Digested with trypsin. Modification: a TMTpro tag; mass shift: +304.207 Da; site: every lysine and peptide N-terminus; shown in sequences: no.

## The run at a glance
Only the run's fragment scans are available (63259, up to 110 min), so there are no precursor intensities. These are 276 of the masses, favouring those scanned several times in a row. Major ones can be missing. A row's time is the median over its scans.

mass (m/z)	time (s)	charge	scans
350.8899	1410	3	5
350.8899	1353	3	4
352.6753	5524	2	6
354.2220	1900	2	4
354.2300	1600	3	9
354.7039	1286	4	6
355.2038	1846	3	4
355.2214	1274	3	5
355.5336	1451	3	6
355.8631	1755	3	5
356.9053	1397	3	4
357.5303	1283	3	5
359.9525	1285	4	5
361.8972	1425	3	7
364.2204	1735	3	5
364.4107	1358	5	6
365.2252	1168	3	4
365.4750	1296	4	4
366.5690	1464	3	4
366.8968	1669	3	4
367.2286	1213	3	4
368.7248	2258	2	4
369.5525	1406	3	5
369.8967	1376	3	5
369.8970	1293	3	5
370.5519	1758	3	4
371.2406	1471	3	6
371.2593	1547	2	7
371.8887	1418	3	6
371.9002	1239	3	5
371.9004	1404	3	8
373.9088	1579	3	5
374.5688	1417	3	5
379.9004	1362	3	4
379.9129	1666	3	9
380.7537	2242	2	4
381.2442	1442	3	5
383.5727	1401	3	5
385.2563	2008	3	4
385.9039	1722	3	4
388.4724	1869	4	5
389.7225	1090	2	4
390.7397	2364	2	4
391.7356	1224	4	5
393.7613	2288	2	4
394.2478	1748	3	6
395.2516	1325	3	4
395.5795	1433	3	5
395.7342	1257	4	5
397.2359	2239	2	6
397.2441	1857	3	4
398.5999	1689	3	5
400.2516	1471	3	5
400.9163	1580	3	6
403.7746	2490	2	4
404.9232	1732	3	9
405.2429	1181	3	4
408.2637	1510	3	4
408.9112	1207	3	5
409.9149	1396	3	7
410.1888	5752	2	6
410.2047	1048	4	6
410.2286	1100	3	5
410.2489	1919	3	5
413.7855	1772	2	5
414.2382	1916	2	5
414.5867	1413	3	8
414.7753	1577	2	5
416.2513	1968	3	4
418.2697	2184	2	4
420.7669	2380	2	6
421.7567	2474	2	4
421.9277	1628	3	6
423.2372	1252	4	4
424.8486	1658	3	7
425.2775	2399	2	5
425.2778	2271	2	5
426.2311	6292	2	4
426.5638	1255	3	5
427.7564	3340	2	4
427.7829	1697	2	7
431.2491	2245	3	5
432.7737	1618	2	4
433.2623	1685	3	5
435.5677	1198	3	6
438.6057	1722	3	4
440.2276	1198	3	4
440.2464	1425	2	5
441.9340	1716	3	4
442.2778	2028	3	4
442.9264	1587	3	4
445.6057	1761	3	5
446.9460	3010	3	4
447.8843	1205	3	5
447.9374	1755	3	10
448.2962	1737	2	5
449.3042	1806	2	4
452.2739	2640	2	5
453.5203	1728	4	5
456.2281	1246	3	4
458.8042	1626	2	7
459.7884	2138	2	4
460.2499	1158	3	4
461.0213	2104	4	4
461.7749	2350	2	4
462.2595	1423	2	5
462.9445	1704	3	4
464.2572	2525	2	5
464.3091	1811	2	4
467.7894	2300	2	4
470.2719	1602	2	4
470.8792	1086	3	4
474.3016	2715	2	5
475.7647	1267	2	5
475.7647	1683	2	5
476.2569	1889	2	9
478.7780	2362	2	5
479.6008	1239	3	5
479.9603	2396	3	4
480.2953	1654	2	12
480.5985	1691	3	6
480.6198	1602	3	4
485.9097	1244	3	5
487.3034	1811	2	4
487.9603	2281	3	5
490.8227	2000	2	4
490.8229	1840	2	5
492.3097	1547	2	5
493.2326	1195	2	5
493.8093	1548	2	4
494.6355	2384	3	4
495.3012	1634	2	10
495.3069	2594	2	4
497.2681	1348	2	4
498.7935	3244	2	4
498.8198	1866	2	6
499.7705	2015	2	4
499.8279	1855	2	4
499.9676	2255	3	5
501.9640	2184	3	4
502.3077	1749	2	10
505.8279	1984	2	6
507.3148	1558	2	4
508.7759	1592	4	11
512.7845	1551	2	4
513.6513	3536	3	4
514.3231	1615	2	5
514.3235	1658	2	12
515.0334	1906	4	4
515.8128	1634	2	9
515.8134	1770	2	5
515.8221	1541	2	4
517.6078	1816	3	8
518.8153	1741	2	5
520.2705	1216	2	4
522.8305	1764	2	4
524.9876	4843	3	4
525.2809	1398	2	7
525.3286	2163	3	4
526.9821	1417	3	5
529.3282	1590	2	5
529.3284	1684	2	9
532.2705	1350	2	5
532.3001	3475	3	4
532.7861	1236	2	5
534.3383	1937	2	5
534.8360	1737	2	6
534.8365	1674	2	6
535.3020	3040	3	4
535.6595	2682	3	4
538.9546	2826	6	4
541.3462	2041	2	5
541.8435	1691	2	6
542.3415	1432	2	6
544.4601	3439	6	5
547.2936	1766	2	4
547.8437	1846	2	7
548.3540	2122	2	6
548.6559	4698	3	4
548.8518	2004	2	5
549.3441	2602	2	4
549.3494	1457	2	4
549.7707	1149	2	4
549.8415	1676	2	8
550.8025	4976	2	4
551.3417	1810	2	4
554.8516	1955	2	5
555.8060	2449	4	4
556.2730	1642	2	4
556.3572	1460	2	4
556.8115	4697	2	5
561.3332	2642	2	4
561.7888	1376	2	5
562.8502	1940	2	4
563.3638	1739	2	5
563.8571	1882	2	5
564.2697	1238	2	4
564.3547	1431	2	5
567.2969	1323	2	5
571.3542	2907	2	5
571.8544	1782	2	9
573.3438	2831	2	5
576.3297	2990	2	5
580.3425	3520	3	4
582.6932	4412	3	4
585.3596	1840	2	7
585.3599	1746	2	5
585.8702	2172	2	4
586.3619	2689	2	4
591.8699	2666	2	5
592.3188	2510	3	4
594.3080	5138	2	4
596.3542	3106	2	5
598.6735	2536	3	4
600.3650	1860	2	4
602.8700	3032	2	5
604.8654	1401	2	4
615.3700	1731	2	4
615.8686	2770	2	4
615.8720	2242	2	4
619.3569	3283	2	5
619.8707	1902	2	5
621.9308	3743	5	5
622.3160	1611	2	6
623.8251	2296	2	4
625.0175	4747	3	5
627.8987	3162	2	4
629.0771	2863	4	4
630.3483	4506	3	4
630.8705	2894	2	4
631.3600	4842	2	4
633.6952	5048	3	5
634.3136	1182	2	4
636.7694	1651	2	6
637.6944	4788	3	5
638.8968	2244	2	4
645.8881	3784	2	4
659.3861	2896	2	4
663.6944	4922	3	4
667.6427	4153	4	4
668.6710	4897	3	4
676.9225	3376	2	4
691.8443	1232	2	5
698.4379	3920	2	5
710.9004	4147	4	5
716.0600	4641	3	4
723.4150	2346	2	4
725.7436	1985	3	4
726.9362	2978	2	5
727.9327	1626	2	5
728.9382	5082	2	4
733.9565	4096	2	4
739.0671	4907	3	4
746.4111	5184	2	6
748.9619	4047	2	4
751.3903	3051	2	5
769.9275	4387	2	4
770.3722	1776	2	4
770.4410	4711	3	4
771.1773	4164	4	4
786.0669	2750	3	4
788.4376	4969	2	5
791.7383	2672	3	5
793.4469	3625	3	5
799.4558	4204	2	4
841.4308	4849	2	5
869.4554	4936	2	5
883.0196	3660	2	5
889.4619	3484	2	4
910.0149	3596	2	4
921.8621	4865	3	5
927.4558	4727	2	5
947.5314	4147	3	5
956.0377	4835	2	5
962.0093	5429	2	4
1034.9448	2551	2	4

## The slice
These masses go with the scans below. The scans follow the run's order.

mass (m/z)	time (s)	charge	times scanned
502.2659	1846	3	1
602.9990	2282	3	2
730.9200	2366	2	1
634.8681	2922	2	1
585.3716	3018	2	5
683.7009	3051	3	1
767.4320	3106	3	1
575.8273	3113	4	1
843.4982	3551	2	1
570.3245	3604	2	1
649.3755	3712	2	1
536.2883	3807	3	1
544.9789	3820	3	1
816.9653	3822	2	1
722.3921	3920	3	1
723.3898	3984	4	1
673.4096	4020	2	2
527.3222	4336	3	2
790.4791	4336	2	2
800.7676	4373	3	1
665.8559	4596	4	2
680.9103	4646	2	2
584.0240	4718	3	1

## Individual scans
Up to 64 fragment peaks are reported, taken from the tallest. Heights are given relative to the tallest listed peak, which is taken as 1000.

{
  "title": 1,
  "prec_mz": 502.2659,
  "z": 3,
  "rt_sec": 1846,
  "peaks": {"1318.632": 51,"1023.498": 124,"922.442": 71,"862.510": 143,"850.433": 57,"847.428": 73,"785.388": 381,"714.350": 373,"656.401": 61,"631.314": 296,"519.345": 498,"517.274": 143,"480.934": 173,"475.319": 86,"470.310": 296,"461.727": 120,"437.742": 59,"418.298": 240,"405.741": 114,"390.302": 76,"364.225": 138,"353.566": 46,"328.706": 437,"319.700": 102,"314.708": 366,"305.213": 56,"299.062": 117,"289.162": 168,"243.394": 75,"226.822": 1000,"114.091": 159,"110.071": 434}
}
Best hit: ITHAM(ox)NVENR 0.99
Matched peaks: 110.071 (immonium H), 289.162 (y2), 305.213 (tag ion), 319.700 (b3-H2O++), 328.706 (b3++), 364.225 (b4++), 390.302 (a1), 418.298 (b1), 437.742 (b5++), 480.934 (parent-CH4SO+++), 517.274 (y4), 519.345 (b2), 631.314 (y5), 656.401 (b3), 714.350 (y6-CH4SO), 785.388 (y7-CH4SO), 1023.498 (y9-CH4SO)

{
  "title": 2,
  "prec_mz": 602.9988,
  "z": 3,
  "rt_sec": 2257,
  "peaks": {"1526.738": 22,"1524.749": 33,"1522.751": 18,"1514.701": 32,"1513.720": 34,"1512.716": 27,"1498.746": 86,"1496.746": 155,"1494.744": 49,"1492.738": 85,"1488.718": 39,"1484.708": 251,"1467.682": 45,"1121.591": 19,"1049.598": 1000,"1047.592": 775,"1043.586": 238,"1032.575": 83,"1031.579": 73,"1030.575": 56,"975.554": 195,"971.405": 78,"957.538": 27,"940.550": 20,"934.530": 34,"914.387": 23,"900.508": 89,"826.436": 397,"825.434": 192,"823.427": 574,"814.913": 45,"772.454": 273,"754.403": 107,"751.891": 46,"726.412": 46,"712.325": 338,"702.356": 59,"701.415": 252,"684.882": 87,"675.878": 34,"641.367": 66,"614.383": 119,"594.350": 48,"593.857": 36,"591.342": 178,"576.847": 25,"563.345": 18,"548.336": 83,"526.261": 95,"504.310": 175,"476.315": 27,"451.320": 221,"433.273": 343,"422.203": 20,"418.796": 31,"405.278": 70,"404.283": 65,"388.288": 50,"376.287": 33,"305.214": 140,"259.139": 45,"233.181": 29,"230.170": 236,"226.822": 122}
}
Best hit: VKGSDGESYTR 0.90
Matched peaks: 259.139 (y2-NH3), 305.214 (tag ion), 376.287 (a1), 404.283 (b1), 418.796 (b2++), 422.203 (y3-NH3), 526.261 (y4), 548.336 (b5++), 576.847 (b6++), 641.367 (b7++), 675.878 (b8-H2O++), 684.882 (b8++), 702.356 (y10++), 712.325 (y6), 914.387 (y8), 971.405 (y9)

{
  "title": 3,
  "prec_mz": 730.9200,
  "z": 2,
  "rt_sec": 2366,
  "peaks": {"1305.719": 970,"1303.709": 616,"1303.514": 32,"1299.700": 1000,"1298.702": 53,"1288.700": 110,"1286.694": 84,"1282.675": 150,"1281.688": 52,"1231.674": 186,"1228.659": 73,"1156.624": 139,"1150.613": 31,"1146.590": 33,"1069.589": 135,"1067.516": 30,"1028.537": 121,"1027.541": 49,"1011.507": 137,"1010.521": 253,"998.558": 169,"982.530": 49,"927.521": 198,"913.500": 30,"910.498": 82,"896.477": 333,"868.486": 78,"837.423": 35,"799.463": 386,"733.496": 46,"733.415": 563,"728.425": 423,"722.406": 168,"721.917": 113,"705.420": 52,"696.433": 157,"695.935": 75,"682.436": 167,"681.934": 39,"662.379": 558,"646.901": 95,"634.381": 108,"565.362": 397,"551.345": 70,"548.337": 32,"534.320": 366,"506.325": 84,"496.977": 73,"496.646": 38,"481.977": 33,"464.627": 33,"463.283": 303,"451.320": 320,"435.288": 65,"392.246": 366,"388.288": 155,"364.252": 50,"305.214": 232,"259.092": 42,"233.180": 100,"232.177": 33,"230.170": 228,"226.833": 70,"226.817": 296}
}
Best hit: SAAQAYNK 0.99
Matched peaks: 305.214 (tag ion), 364.252 (a1), 392.246 (b1), 435.288 (a2), 451.320 (y1), 463.283 (b2), 506.325 (a3), 534.320 (b3), 548.337 (y2-NH3), 565.362 (y2), 634.381 (a4), 662.379 (b4), 705.420 (a5), 721.917 (parent-H2O++), 722.406 (parent-NH3++), 728.425 (y3), 733.415 (b5), 799.463 (y4), 868.486 (a6), 896.477 (b6), 910.498 (y5-NH3), 927.521 (y5), 982.530 (a7), 998.558 (y6), 1010.521 (b7), 1069.589 (y7)

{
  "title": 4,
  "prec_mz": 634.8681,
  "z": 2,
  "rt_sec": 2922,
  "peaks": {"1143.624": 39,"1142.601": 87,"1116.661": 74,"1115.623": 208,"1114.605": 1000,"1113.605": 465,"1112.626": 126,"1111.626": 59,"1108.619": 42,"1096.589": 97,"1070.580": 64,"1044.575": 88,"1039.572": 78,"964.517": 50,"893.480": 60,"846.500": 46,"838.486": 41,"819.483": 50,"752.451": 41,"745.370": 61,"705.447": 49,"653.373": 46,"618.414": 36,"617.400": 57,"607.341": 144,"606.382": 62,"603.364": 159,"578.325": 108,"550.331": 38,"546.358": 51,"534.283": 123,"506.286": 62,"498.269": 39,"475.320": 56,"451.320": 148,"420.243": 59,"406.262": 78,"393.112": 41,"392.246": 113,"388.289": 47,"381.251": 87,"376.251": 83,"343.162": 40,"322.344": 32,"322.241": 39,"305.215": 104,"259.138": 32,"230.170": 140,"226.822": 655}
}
Best hit: AVAATQFTR 0.75
Matched peaks: 259.138 (y2-NH3), 305.215 (tag ion), 376.251 (b1), 475.320 (b2), 546.358 (b3), 617.400 (b4), 846.500 (b6), 893.480 (y8)

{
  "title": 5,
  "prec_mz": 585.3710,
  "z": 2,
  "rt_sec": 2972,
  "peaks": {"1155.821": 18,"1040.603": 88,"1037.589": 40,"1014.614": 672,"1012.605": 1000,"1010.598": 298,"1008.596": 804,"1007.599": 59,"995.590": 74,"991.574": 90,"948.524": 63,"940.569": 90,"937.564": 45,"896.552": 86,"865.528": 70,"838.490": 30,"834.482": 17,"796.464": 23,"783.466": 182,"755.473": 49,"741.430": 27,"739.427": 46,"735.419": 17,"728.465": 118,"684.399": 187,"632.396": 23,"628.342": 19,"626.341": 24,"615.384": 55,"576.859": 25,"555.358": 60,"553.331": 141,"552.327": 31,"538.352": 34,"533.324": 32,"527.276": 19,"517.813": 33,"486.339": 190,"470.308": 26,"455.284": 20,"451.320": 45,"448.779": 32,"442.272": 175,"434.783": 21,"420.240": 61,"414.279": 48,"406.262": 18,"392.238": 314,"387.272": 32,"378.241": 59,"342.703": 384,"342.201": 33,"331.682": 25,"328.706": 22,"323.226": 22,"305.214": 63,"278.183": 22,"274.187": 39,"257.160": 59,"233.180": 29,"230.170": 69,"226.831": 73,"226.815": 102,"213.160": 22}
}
Best hit: HIEVIVR 0.99
Matched peaks: 257.160 (y2-NH3), 274.187 (y2), 305.214 (tag ion), 342.201 (internal IEV), 387.272 (y3), 392.238 (b4++), 414.279 (a1), 442.272 (b1), 448.779 (b5++), 455.284 (internal IEVI), 486.339 (y4), 555.358 (b2), 576.859 (parent-NH3++), 615.384 (y5), 684.399 (b3), 728.465 (y6), 755.473 (a4), 783.466 (b4), 896.552 (b5)

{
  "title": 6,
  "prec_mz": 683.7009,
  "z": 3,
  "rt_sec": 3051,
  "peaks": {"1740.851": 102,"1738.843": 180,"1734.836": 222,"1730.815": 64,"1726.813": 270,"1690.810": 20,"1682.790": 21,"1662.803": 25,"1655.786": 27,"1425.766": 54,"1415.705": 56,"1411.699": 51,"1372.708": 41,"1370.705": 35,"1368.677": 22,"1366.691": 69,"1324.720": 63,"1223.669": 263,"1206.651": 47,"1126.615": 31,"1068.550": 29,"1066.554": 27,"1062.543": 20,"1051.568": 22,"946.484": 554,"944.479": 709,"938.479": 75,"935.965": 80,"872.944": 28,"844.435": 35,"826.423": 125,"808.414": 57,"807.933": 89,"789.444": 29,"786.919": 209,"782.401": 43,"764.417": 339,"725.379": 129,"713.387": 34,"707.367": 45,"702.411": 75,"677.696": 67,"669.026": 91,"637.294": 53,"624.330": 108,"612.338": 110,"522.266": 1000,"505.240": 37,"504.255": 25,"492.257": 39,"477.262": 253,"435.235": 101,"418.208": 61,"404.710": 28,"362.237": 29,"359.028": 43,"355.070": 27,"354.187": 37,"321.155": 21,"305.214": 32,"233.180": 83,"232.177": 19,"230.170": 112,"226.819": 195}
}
Best hit: GDFTTPGKDSPYR 0.99
Matched peaks: 305.214 (tag ion), 321.155 (y2-NH3), 362.237 (b1), 418.208 (y3-NH3), 435.235 (y3), 477.262 (b2), 504.255 (y4-H2O), 505.240 (y4-NH3), 522.266 (y4), 612.338 (y8++), 624.330 (b3), 637.294 (y5), 677.696 (parent-H2O+++), 702.411 (internal PGKD), 707.367 (b4-H2O), 713.387 (y10++), 725.379 (b4), 764.417 (b9++), 786.919 (y11++), 789.444 (internal PGKDS), 807.933 (b10++), 808.414 (b5-H2O), 826.423 (b5), 844.435 (y12++), 1126.615 (y7), 1206.651 (y8-NH3), 1223.669 (y8), 1324.720 (y9), 1425.766 (y10)

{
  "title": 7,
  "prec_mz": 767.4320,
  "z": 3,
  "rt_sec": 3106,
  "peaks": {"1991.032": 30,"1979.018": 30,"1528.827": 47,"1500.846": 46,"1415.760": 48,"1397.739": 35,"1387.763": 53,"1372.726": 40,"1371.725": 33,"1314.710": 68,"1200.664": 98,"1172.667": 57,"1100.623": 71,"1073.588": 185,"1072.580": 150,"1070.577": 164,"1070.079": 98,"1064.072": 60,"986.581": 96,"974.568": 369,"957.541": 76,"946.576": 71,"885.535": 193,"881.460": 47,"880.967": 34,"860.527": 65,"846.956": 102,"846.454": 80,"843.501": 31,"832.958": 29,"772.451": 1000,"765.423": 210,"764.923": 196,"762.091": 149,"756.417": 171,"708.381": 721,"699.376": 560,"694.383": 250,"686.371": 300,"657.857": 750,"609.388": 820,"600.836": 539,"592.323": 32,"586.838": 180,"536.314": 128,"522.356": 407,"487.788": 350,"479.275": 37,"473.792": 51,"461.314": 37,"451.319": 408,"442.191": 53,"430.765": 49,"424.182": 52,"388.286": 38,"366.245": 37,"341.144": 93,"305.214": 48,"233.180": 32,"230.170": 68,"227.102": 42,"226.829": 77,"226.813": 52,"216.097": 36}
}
Best hit: RQAVTNPENTIYSAK 0.99
Matched peaks: 216.097 (internal TN), 227.102 (internal PE), 305.214 (tag ion), 341.144 (internal NPE), 430.765 (b5++), 442.191 (internal TNPE), 451.319 (y1), 461.314 (b1), 479.275 (b6-NH3++), 487.788 (b6++), 522.356 (y2), 536.314 (b7++), 592.323 (b8-NH3++), 600.836 (b8++), 609.388 (y3), 657.857 (b9++), 699.376 (b10-H2O++), 708.381 (b10++), 756.417 (b11-NH3++), 764.923 (b11++), 765.423 (b11++ M+1), 772.451 (y4), 843.501 (b5-NH3), 846.454 (b12++), 846.956 (b12++ M+1), 860.527 (b5), 880.967 (b13-H2O++), 881.460 (b13-NH3++), 885.535 (y5), 946.576 (a6), 957.541 (b6-NH3), 974.568 (b6), 986.581 (y6), 1100.623 (y7), 1172.667 (a8), 1200.664 (b8), 1314.710 (b9), 1387.763 (a10), 1397.739 (b10-H2O), 1415.760 (b10), 1500.846 (a11), 1528.827 (b11)

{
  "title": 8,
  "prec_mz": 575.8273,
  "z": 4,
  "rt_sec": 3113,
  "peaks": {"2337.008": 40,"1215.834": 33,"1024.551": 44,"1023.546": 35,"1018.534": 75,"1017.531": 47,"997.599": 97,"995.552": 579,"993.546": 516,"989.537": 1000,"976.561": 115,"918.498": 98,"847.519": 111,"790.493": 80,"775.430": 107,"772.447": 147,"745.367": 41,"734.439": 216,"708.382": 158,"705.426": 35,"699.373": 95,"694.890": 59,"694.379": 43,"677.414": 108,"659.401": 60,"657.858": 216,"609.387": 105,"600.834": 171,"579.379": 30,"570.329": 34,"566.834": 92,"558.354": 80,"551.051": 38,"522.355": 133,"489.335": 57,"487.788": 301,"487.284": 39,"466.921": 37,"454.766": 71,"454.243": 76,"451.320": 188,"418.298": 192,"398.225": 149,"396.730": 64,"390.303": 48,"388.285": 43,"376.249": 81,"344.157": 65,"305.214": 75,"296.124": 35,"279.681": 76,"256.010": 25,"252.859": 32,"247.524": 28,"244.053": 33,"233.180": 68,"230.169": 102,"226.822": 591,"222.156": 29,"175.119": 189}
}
Same neutral mass as scan 7, at another charge and at about the same time. The peaks in common include scan 7's b6++, b8++, b9++, b10++, y1, y2, y3 and y4.
Best hit: RQAVTNPENTIYSAK 0.99
Matched peaks: 305.214 (tag ion), 451.320 (y1), 487.788 (b6++), 522.355 (y2), 600.834 (b8++), 609.387 (y3), 657.858 (b9++), 699.373 (b10-H2O++), 708.382 (b10++), 772.447 (y4)
Likely co-fragmented peptide: ALSTLGER (2+, m/z 575.84): 175.119 (y1), 489.335 (b2), 677.414 (b4), 775.430 (y7), 790.493 (b5), 847.519 (b6), 976.561 (b7)

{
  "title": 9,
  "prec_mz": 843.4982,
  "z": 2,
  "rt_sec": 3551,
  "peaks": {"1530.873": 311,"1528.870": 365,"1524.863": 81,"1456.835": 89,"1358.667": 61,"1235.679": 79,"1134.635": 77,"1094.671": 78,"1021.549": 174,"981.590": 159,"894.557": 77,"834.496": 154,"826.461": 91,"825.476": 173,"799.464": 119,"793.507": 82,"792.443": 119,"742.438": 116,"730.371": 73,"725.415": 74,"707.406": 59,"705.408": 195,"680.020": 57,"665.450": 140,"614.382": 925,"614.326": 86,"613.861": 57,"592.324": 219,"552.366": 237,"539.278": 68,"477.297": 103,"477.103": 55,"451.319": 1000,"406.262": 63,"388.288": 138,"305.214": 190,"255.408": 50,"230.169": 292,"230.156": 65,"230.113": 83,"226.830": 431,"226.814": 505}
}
Best hit: TADLSTQLTK 0.99
Matched peaks: 305.214 (tag ion), 406.262 (b1), 451.319 (y1), 477.297 (b2), 552.366 (y2), 592.324 (b3), 665.450 (y3), 705.408 (b4), 792.443 (b5), 793.507 (y4), 834.496 (parent-H2O++), 894.557 (y5), 981.590 (y6), 1021.549 (b7), 1094.671 (y7), 1134.635 (b8), 1235.679 (b9)

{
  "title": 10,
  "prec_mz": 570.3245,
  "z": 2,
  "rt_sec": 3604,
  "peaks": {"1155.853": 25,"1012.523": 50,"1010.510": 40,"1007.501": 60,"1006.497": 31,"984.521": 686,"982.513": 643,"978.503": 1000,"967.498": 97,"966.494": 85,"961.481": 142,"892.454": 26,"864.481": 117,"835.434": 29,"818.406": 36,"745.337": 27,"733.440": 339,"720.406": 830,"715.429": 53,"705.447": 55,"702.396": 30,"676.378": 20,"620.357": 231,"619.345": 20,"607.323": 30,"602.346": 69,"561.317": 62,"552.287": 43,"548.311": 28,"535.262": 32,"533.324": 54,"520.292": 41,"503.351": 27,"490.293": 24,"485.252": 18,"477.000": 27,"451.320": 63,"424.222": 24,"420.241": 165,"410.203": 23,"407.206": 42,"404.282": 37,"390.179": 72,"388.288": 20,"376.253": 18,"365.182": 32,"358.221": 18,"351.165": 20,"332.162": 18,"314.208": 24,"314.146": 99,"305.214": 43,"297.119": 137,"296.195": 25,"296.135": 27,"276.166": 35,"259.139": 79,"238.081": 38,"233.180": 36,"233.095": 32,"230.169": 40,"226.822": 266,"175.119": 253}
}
Best hit: DLSLMTR 0.99
Matched peaks: 175.119 (y1), 259.139 (y2-NH3), 276.166 (y2), 296.195 (internal LSL-H2O), 305.214 (tag ion), 314.208 (internal LSL), 332.162 (internal SLM), 390.179 (y3-NH3), 407.206 (y3), 420.241 (b1), 520.292 (y4), 533.324 (b2), 561.317 (parent-H2O++), 602.346 (b3-H2O), 607.323 (y5), 620.357 (b3), 702.396 (y6-H2O), 705.447 (a4), 715.429 (b4-H2O), 720.406 (y6), 733.440 (b4), 864.481 (b5)

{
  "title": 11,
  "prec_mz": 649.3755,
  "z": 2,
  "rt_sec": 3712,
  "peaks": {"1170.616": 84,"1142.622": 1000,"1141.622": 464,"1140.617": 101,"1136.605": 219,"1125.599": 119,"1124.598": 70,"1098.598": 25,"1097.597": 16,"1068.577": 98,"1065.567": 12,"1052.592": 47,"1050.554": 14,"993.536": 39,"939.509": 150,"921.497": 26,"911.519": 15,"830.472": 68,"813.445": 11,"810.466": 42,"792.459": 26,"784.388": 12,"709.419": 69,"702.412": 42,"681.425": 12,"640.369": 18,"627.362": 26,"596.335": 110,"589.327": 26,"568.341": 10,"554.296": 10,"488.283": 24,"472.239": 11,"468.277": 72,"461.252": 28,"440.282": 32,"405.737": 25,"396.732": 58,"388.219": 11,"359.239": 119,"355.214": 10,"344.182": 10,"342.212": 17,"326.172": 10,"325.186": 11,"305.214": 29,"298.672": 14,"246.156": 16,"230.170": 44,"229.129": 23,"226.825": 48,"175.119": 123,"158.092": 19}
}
Best hit: YQLTELAR 0.99
Matched peaks: 158.092 (y1-NH3), 175.119 (y1), 229.129 (y2-NH3), 246.156 (y2), 305.214 (tag ion), 326.172 (internal LTE-H2O), 342.212 (y3-NH3), 344.182 (internal LTE), 359.239 (y3), 440.282 (a1), 468.277 (b1), 472.239 (internal QLTE), 488.283 (y4), 568.341 (a2), 589.327 (y5), 596.335 (b2), 640.369 (parent-H2O++), 681.425 (a3), 702.412 (y6), 709.419 (b3), 792.459 (b4-H2O), 810.466 (b4), 813.445 (y7-NH3), 830.472 (y7), 911.519 (a5), 921.497 (b5-H2O), 939.509 (b5), 1052.592 (b6)

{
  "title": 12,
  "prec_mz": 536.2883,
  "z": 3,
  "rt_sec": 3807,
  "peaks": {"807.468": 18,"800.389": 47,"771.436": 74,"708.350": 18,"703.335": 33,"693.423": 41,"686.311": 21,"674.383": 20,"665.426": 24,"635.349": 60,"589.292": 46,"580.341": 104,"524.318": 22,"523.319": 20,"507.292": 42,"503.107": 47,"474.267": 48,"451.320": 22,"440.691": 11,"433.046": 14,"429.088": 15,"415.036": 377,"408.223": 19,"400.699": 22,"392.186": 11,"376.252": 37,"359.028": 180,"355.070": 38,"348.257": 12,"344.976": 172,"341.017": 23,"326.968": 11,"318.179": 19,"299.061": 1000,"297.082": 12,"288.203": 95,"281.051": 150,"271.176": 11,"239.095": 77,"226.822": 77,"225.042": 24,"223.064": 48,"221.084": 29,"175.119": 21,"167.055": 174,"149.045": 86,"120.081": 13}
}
Best hit: unassigned

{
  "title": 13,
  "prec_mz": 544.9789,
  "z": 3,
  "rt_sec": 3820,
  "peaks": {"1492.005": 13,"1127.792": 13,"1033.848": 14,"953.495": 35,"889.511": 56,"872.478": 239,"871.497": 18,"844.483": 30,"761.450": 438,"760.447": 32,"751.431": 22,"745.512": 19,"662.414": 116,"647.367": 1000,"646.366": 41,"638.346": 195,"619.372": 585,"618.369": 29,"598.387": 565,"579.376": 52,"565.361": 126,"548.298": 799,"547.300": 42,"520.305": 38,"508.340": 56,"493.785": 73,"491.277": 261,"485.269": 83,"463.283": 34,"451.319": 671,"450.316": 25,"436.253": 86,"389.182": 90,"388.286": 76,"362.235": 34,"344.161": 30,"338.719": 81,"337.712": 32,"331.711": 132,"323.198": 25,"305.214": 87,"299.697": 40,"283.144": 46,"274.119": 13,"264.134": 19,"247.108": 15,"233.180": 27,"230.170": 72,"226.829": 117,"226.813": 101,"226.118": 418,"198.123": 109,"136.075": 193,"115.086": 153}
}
Best hit: GEGVPQYFK 0.99
Matched peaks: 136.075 (immonium Y), 198.123 (internal PQ-CO), 226.118 (internal PQ), 299.697 (y2++), 305.214 (tag ion), 362.235 (b1), 389.182 (internal PQY), 451.319 (y1), 463.283 (a2), 485.269 (y5-NH3++), 491.277 (b2), 493.785 (y5++), 520.305 (a3), 548.298 (b3), 598.387 (y2), 619.372 (a4), 647.367 (b4), 761.450 (y3), 844.483 (a6), 871.497 (y4-H2O), 872.478 (b6), 889.511 (y4)

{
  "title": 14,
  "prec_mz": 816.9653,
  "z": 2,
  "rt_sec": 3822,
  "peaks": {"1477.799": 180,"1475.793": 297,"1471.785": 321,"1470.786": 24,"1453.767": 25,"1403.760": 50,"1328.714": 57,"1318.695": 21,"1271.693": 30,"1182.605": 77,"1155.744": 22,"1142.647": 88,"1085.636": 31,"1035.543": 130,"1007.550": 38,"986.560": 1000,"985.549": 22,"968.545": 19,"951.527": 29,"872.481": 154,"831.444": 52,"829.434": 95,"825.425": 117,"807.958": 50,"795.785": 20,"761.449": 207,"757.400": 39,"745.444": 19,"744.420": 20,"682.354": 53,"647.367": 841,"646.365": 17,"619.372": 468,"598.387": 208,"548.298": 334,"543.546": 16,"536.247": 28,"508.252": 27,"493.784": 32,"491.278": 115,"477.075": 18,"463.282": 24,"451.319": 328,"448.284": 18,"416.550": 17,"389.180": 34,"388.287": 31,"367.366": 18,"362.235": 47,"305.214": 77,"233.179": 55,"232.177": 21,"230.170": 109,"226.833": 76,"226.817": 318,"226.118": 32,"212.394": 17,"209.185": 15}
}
Same neutral mass as scan 13, at another charge and at about the same time. Recurring here: that scan's b2, b3, b4, b6, y1, y2, y3 and y5++.
Best hit: GEGVPQYFK 0.99
Matched peaks: 226.118 (internal PQ), 305.214 (tag ion), 362.235 (b1), 389.180 (internal PQY), 451.319 (y1), 463.282 (a2), 491.278 (b2), 493.784 (y5++), 536.247 (internal PQYF), 548.298 (b3), 598.387 (y2), 619.372 (a4), 647.367 (b4), 744.420 (b5), 761.449 (y3), 807.958 (parent-H2O++), 872.481 (b6), 986.560 (y5), 1007.550 (a7), 1035.543 (b7), 1085.636 (y6), 1142.647 (y7), 1182.605 (b8), 1271.693 (y8)

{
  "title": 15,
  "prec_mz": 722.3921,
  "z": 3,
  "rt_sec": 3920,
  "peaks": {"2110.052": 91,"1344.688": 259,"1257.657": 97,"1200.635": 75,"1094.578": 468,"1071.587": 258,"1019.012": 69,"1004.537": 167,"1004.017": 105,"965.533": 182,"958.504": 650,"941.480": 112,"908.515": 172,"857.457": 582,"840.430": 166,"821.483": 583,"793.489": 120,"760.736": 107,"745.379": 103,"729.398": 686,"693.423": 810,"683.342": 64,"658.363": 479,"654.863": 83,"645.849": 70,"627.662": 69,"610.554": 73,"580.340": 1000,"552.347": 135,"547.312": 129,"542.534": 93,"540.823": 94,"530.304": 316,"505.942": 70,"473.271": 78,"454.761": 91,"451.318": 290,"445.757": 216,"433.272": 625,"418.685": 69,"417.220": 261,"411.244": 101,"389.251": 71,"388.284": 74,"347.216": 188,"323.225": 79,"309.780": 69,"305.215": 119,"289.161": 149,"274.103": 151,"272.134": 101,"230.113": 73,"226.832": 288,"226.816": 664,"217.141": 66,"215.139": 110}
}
Best hit: QFLQSGELTQAQLQNR 0.99
Matched peaks: 215.139 (internal LT), 230.113 (internal TQ), 272.134 (y2-NH3), 274.103 (internal SGE), 289.161 (y2), 305.215 (tag ion), 417.220 (y3), 433.272 (b1), 530.304 (y4), 552.347 (a2), 580.340 (b2), 658.363 (y5), 693.423 (b3), 729.398 (y6), 793.489 (a4), 821.483 (b4), 840.430 (y7-NH3), 857.457 (y7), 908.515 (b5), 941.480 (y8-NH3), 958.504 (y8), 965.533 (b6), 1071.587 (y9), 1094.578 (b7), 1200.635 (y10), 1257.657 (y11), 1344.688 (y12)

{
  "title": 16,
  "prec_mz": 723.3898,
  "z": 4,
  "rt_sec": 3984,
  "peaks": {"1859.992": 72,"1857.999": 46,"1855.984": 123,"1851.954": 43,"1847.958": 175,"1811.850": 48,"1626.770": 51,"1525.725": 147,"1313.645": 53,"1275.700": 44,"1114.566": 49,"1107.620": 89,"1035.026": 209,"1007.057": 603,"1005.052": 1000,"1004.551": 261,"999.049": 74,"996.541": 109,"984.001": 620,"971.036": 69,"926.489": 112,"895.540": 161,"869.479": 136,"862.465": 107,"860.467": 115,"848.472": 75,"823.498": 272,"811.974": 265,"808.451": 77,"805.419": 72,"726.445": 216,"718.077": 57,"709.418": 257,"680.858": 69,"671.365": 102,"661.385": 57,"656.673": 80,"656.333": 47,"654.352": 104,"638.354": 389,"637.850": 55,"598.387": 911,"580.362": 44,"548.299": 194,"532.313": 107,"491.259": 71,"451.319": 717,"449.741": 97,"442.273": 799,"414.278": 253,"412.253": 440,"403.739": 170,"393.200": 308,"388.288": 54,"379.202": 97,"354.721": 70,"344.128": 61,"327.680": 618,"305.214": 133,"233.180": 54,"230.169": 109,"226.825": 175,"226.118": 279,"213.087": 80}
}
Best hit: HPDMLTSVRPNGLEDTPQFK 0.99
Matched peaks: 213.087 (internal PD), 226.118 (internal PQ), 305.214 (tag ion), 327.680 (b3++), 344.128 (internal PDM), 393.200 (b4++), 403.739 (y4-NH3++), 412.253 (y4++), 414.278 (a1), 442.273 (b1), 449.741 (b5++), 451.319 (y1), 491.259 (b6-H2O++), 598.387 (y2), 654.352 (b3), 656.333 (b15+++), 656.673 (b15+++ M+1), 671.365 (b9++), 709.418 (y3-NH3), 726.445 (y3), 805.419 (b12++), 823.498 (y4), 926.489 (b14++), 984.001 (b15++), 1851.954 (b14)

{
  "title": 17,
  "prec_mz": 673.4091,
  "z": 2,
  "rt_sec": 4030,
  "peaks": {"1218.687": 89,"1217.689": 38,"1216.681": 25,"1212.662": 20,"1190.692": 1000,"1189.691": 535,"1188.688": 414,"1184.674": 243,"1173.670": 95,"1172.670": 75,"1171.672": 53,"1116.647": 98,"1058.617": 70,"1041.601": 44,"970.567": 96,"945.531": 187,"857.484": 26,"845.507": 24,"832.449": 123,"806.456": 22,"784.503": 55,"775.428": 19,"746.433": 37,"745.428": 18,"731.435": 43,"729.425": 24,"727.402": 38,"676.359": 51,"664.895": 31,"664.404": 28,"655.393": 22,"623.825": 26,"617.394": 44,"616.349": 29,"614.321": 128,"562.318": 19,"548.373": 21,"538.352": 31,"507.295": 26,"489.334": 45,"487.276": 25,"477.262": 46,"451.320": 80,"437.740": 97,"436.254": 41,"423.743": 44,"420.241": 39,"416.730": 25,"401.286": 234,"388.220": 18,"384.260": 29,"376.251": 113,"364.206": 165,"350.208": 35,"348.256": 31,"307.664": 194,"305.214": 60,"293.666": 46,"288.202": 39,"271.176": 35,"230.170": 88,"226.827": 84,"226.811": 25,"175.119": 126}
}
Best hit: ALQNVDLIR 0.99
Matched peaks: 175.119 (y1), 271.176 (y2-NH3), 288.202 (y2), 305.214 (tag ion), 348.256 (a1), 376.251 (b1), 384.260 (y3-NH3), 401.286 (y3), 420.241 (y7-H2O++), 489.334 (b2), 617.394 (b3), 664.404 (parent-H2O++), 664.895 (parent-NH3++), 729.425 (y6), 731.435 (b4), 857.484 (y7), 945.531 (b6), 970.567 (y8), 1058.617 (b7)

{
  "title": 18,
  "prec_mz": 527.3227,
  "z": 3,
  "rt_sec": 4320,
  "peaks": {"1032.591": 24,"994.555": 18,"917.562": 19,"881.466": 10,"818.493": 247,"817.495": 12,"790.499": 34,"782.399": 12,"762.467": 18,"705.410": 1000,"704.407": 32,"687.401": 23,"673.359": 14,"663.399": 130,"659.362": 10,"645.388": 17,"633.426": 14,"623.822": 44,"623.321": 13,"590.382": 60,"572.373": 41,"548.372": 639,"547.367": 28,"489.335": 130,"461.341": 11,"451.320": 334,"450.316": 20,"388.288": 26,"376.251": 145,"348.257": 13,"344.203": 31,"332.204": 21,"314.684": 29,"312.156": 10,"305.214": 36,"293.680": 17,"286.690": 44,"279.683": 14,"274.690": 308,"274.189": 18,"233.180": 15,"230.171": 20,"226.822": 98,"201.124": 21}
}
Best hit: ALTDIVDPK 0.99
Matched peaks: 274.690 (y2++), 305.214 (tag ion), 312.156 (internal VDP), 332.204 (y3++), 348.257 (a1), 376.251 (b1), 451.320 (y1), 461.341 (a2), 489.335 (b2), 548.372 (y2), 572.373 (b3-H2O), 590.382 (b3), 645.388 (y3-H2O), 663.399 (y3), 687.401 (b4-H2O), 705.410 (b4), 762.467 (y4), 790.499 (a5), 818.493 (b5), 917.562 (b6), 1032.591 (b7)

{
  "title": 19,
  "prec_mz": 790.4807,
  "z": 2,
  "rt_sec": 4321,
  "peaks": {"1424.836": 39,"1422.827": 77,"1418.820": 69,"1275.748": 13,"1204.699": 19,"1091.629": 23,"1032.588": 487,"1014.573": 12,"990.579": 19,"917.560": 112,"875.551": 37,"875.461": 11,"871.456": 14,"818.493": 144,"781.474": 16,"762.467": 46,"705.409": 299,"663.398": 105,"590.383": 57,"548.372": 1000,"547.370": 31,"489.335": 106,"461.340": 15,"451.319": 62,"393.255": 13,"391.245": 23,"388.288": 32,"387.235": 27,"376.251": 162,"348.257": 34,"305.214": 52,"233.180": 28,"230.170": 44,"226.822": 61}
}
The same neutral mass as scan 18, in a different charge state and at about the same time. The peaks in common include that scan's b4, b5, b6, b7, y1, y2, y3 and y4.
Best hit: ALTDIVDPK 0.99
Matched peaks: 305.214 (tag ion), 348.257 (a1), 376.251 (b1), 451.319 (y1), 461.340 (a2), 489.335 (b2), 548.372 (y2), 590.383 (b3), 663.398 (y3), 705.409 (b4), 762.467 (y4), 781.474 (parent-H2O++), 818.493 (b5), 875.551 (y5), 917.560 (b6), 990.579 (y6), 1014.573 (b7-H2O), 1032.588 (b7), 1091.629 (y7), 1204.699 (y8)

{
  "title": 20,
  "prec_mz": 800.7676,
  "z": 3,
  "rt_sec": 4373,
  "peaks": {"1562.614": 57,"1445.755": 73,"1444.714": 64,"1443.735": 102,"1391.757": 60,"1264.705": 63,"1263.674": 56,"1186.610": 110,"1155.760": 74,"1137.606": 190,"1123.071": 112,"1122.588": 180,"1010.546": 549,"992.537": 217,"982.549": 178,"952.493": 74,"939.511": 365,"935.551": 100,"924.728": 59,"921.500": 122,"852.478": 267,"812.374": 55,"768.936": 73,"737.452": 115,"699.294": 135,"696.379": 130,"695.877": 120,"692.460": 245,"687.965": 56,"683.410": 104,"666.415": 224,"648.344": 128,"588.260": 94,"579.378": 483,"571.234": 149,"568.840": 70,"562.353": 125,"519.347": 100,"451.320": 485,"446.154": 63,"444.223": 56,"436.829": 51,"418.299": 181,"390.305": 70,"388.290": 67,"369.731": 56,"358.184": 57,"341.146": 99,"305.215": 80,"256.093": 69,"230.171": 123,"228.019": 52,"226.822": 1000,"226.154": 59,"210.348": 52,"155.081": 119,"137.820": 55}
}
Best hit: LTFADSAPGVSDDQLQK 0.99
Matched peaks: 155.081 (internal PG), 305.215 (tag ion), 390.305 (a1), 418.299 (b1), 446.154 (internal SDDQ), 451.320 (y1), 519.347 (b2), 562.353 (y2-NH3), 571.234 (internal PGVSDD), 579.378 (y2), 666.415 (b3), 692.460 (y3), 695.877 (y10++), 696.379 (y10++ M+1), 737.452 (b4), 852.478 (b5), 921.500 (b6-H2O), 935.551 (y5), 939.511 (b6), 982.549 (a7), 992.537 (b7-H2O), 1010.546 (b7), 1137.606 (y7)

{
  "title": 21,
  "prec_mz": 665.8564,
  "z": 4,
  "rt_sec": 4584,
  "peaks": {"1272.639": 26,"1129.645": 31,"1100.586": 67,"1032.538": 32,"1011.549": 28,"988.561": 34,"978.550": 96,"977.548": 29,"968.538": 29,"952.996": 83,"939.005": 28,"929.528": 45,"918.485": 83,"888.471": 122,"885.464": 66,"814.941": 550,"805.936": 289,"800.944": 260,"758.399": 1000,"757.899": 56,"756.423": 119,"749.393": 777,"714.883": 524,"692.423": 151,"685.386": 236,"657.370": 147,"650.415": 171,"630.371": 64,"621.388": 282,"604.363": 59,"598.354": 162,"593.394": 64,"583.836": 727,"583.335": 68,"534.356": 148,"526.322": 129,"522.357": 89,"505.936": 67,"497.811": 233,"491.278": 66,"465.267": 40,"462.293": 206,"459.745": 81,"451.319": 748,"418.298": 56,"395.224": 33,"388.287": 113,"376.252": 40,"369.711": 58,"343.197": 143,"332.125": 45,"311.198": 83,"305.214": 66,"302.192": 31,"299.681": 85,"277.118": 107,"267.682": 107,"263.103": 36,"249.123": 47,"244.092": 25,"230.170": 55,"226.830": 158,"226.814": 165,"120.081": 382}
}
Best hit: ADKAGDFDSLFEASM(ox)K 0.99
Matched peaks: 120.081 (immonium F), 244.092 (internal AGD), 249.123 (internal FE-CO), 263.103 (internal DF), 267.682 (y2-CH4SO++), 277.118 (internal FE), 299.681 (y2++), 305.214 (tag ion), 311.198 (y3-CH4SO++), 343.197 (y3++), 369.711 (y4-H2O++), 376.252 (b1), 451.319 (y1), 462.293 (b3++), 491.278 (b2), 497.811 (b4++), 526.322 (b5++), 534.356 (y2-CH4SO), 583.836 (b6++), 598.354 (y2), 621.388 (y3-CH4SO), 657.370 (b7++), 685.386 (y3), 692.423 (y4-CH4SO), 714.883 (b8++), 749.393 (b9-H2O++), 756.423 (y4), 758.399 (b9++), 805.936 (b10-H2O++), 814.941 (b10++), 885.464 (y5), 888.471 (b11++), 952.996 (b12++), 968.538 (y6-CH4SO), 1032.538 (y6)

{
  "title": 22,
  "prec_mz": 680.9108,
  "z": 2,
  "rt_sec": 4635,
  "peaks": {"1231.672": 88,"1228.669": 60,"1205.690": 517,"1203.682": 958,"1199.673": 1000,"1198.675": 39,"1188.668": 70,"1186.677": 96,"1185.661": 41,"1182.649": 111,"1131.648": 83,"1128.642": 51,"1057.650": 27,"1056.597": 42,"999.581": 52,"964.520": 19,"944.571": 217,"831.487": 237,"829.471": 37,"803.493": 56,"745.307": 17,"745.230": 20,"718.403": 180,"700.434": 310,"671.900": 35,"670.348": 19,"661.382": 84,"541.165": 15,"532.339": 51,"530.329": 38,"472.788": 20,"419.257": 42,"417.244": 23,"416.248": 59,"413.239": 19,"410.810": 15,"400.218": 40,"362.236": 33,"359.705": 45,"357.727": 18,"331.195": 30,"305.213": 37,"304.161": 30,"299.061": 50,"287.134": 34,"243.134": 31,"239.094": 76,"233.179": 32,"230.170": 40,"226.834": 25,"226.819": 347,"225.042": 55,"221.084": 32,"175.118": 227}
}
Best hit: GGLEGLLIER 0.99
Matched peaks: 175.118 (y1), 287.134 (y2-NH3), 304.161 (y2), 305.213 (tag ion), 362.236 (b1), 400.218 (y3-NH3), 413.239 (internal LEGL), 417.244 (y3), 419.257 (b2), 530.329 (y4), 532.339 (b3), 661.382 (b4), 671.900 (parent-H2O++), 700.434 (y6), 718.403 (b5), 803.493 (a6), 829.471 (y7), 831.487 (b6), 944.571 (b7), 999.581 (y9), 1057.650 (b8)

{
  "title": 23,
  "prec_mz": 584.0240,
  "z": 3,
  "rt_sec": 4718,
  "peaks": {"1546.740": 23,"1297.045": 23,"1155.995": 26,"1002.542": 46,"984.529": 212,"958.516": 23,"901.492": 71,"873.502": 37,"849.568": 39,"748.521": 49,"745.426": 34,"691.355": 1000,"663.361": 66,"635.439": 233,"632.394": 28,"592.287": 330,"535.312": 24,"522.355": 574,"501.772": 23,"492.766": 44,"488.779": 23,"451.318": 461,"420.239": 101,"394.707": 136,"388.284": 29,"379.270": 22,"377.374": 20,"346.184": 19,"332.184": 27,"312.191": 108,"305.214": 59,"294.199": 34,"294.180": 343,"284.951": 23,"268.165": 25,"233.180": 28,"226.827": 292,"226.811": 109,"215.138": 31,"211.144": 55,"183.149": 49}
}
Best hit: N(deam)GDVPLTIIAK 0.99
Matched peaks: 183.149 (internal PL-CO), 211.144 (internal PL), 215.138 (internal LT), 294.180 (internal PLT-H2O), 305.214 (tag ion), 312.191 (internal PLT), 420.239 (b1), 451.318 (y1), 522.355 (y2), 592.287 (b3), 635.439 (y3), 663.361 (a4), 691.355 (b4), 748.521 (y4), 849.568 (y5), 873.502 (a6), 901.492 (b6), 984.529 (b7-H2O), 1002.542 (b7)

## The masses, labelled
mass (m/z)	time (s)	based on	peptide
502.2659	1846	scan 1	ITHAM(ox)NVENR
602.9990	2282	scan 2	VKGSDGESYTR
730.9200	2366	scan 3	SAAQAYNK
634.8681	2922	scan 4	AVAATQFTR (uncertain)
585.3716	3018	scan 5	HIEVIVR
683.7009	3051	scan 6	GDFTTPGKDSPYR
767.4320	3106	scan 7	RQAVTNPENTIYSAK
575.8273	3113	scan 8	RQAVTNPENTIYSAK
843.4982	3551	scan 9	TADLSTQLTK
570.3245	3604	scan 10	DLSLMTR
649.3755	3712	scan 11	YQLTELAR
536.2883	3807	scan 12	unlabelled
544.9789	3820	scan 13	GEGVPQYFK
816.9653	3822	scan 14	GEGVPQYFK
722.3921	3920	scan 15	QFLQSGELTQAQLQNR
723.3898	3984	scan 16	HPDMLTSVRPNGLEDTPQFK
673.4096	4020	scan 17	ALQNVDLIR
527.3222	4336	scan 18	ALTDIVDPK
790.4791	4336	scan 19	ALTDIVDPK
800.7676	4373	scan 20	LTFADSAPGVSDDQLQK
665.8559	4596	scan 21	ADKAGDFDSLFEASM(ox)K
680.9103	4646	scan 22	GGLEGLLIER
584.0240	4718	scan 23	N(deam)GDVPLTIIAK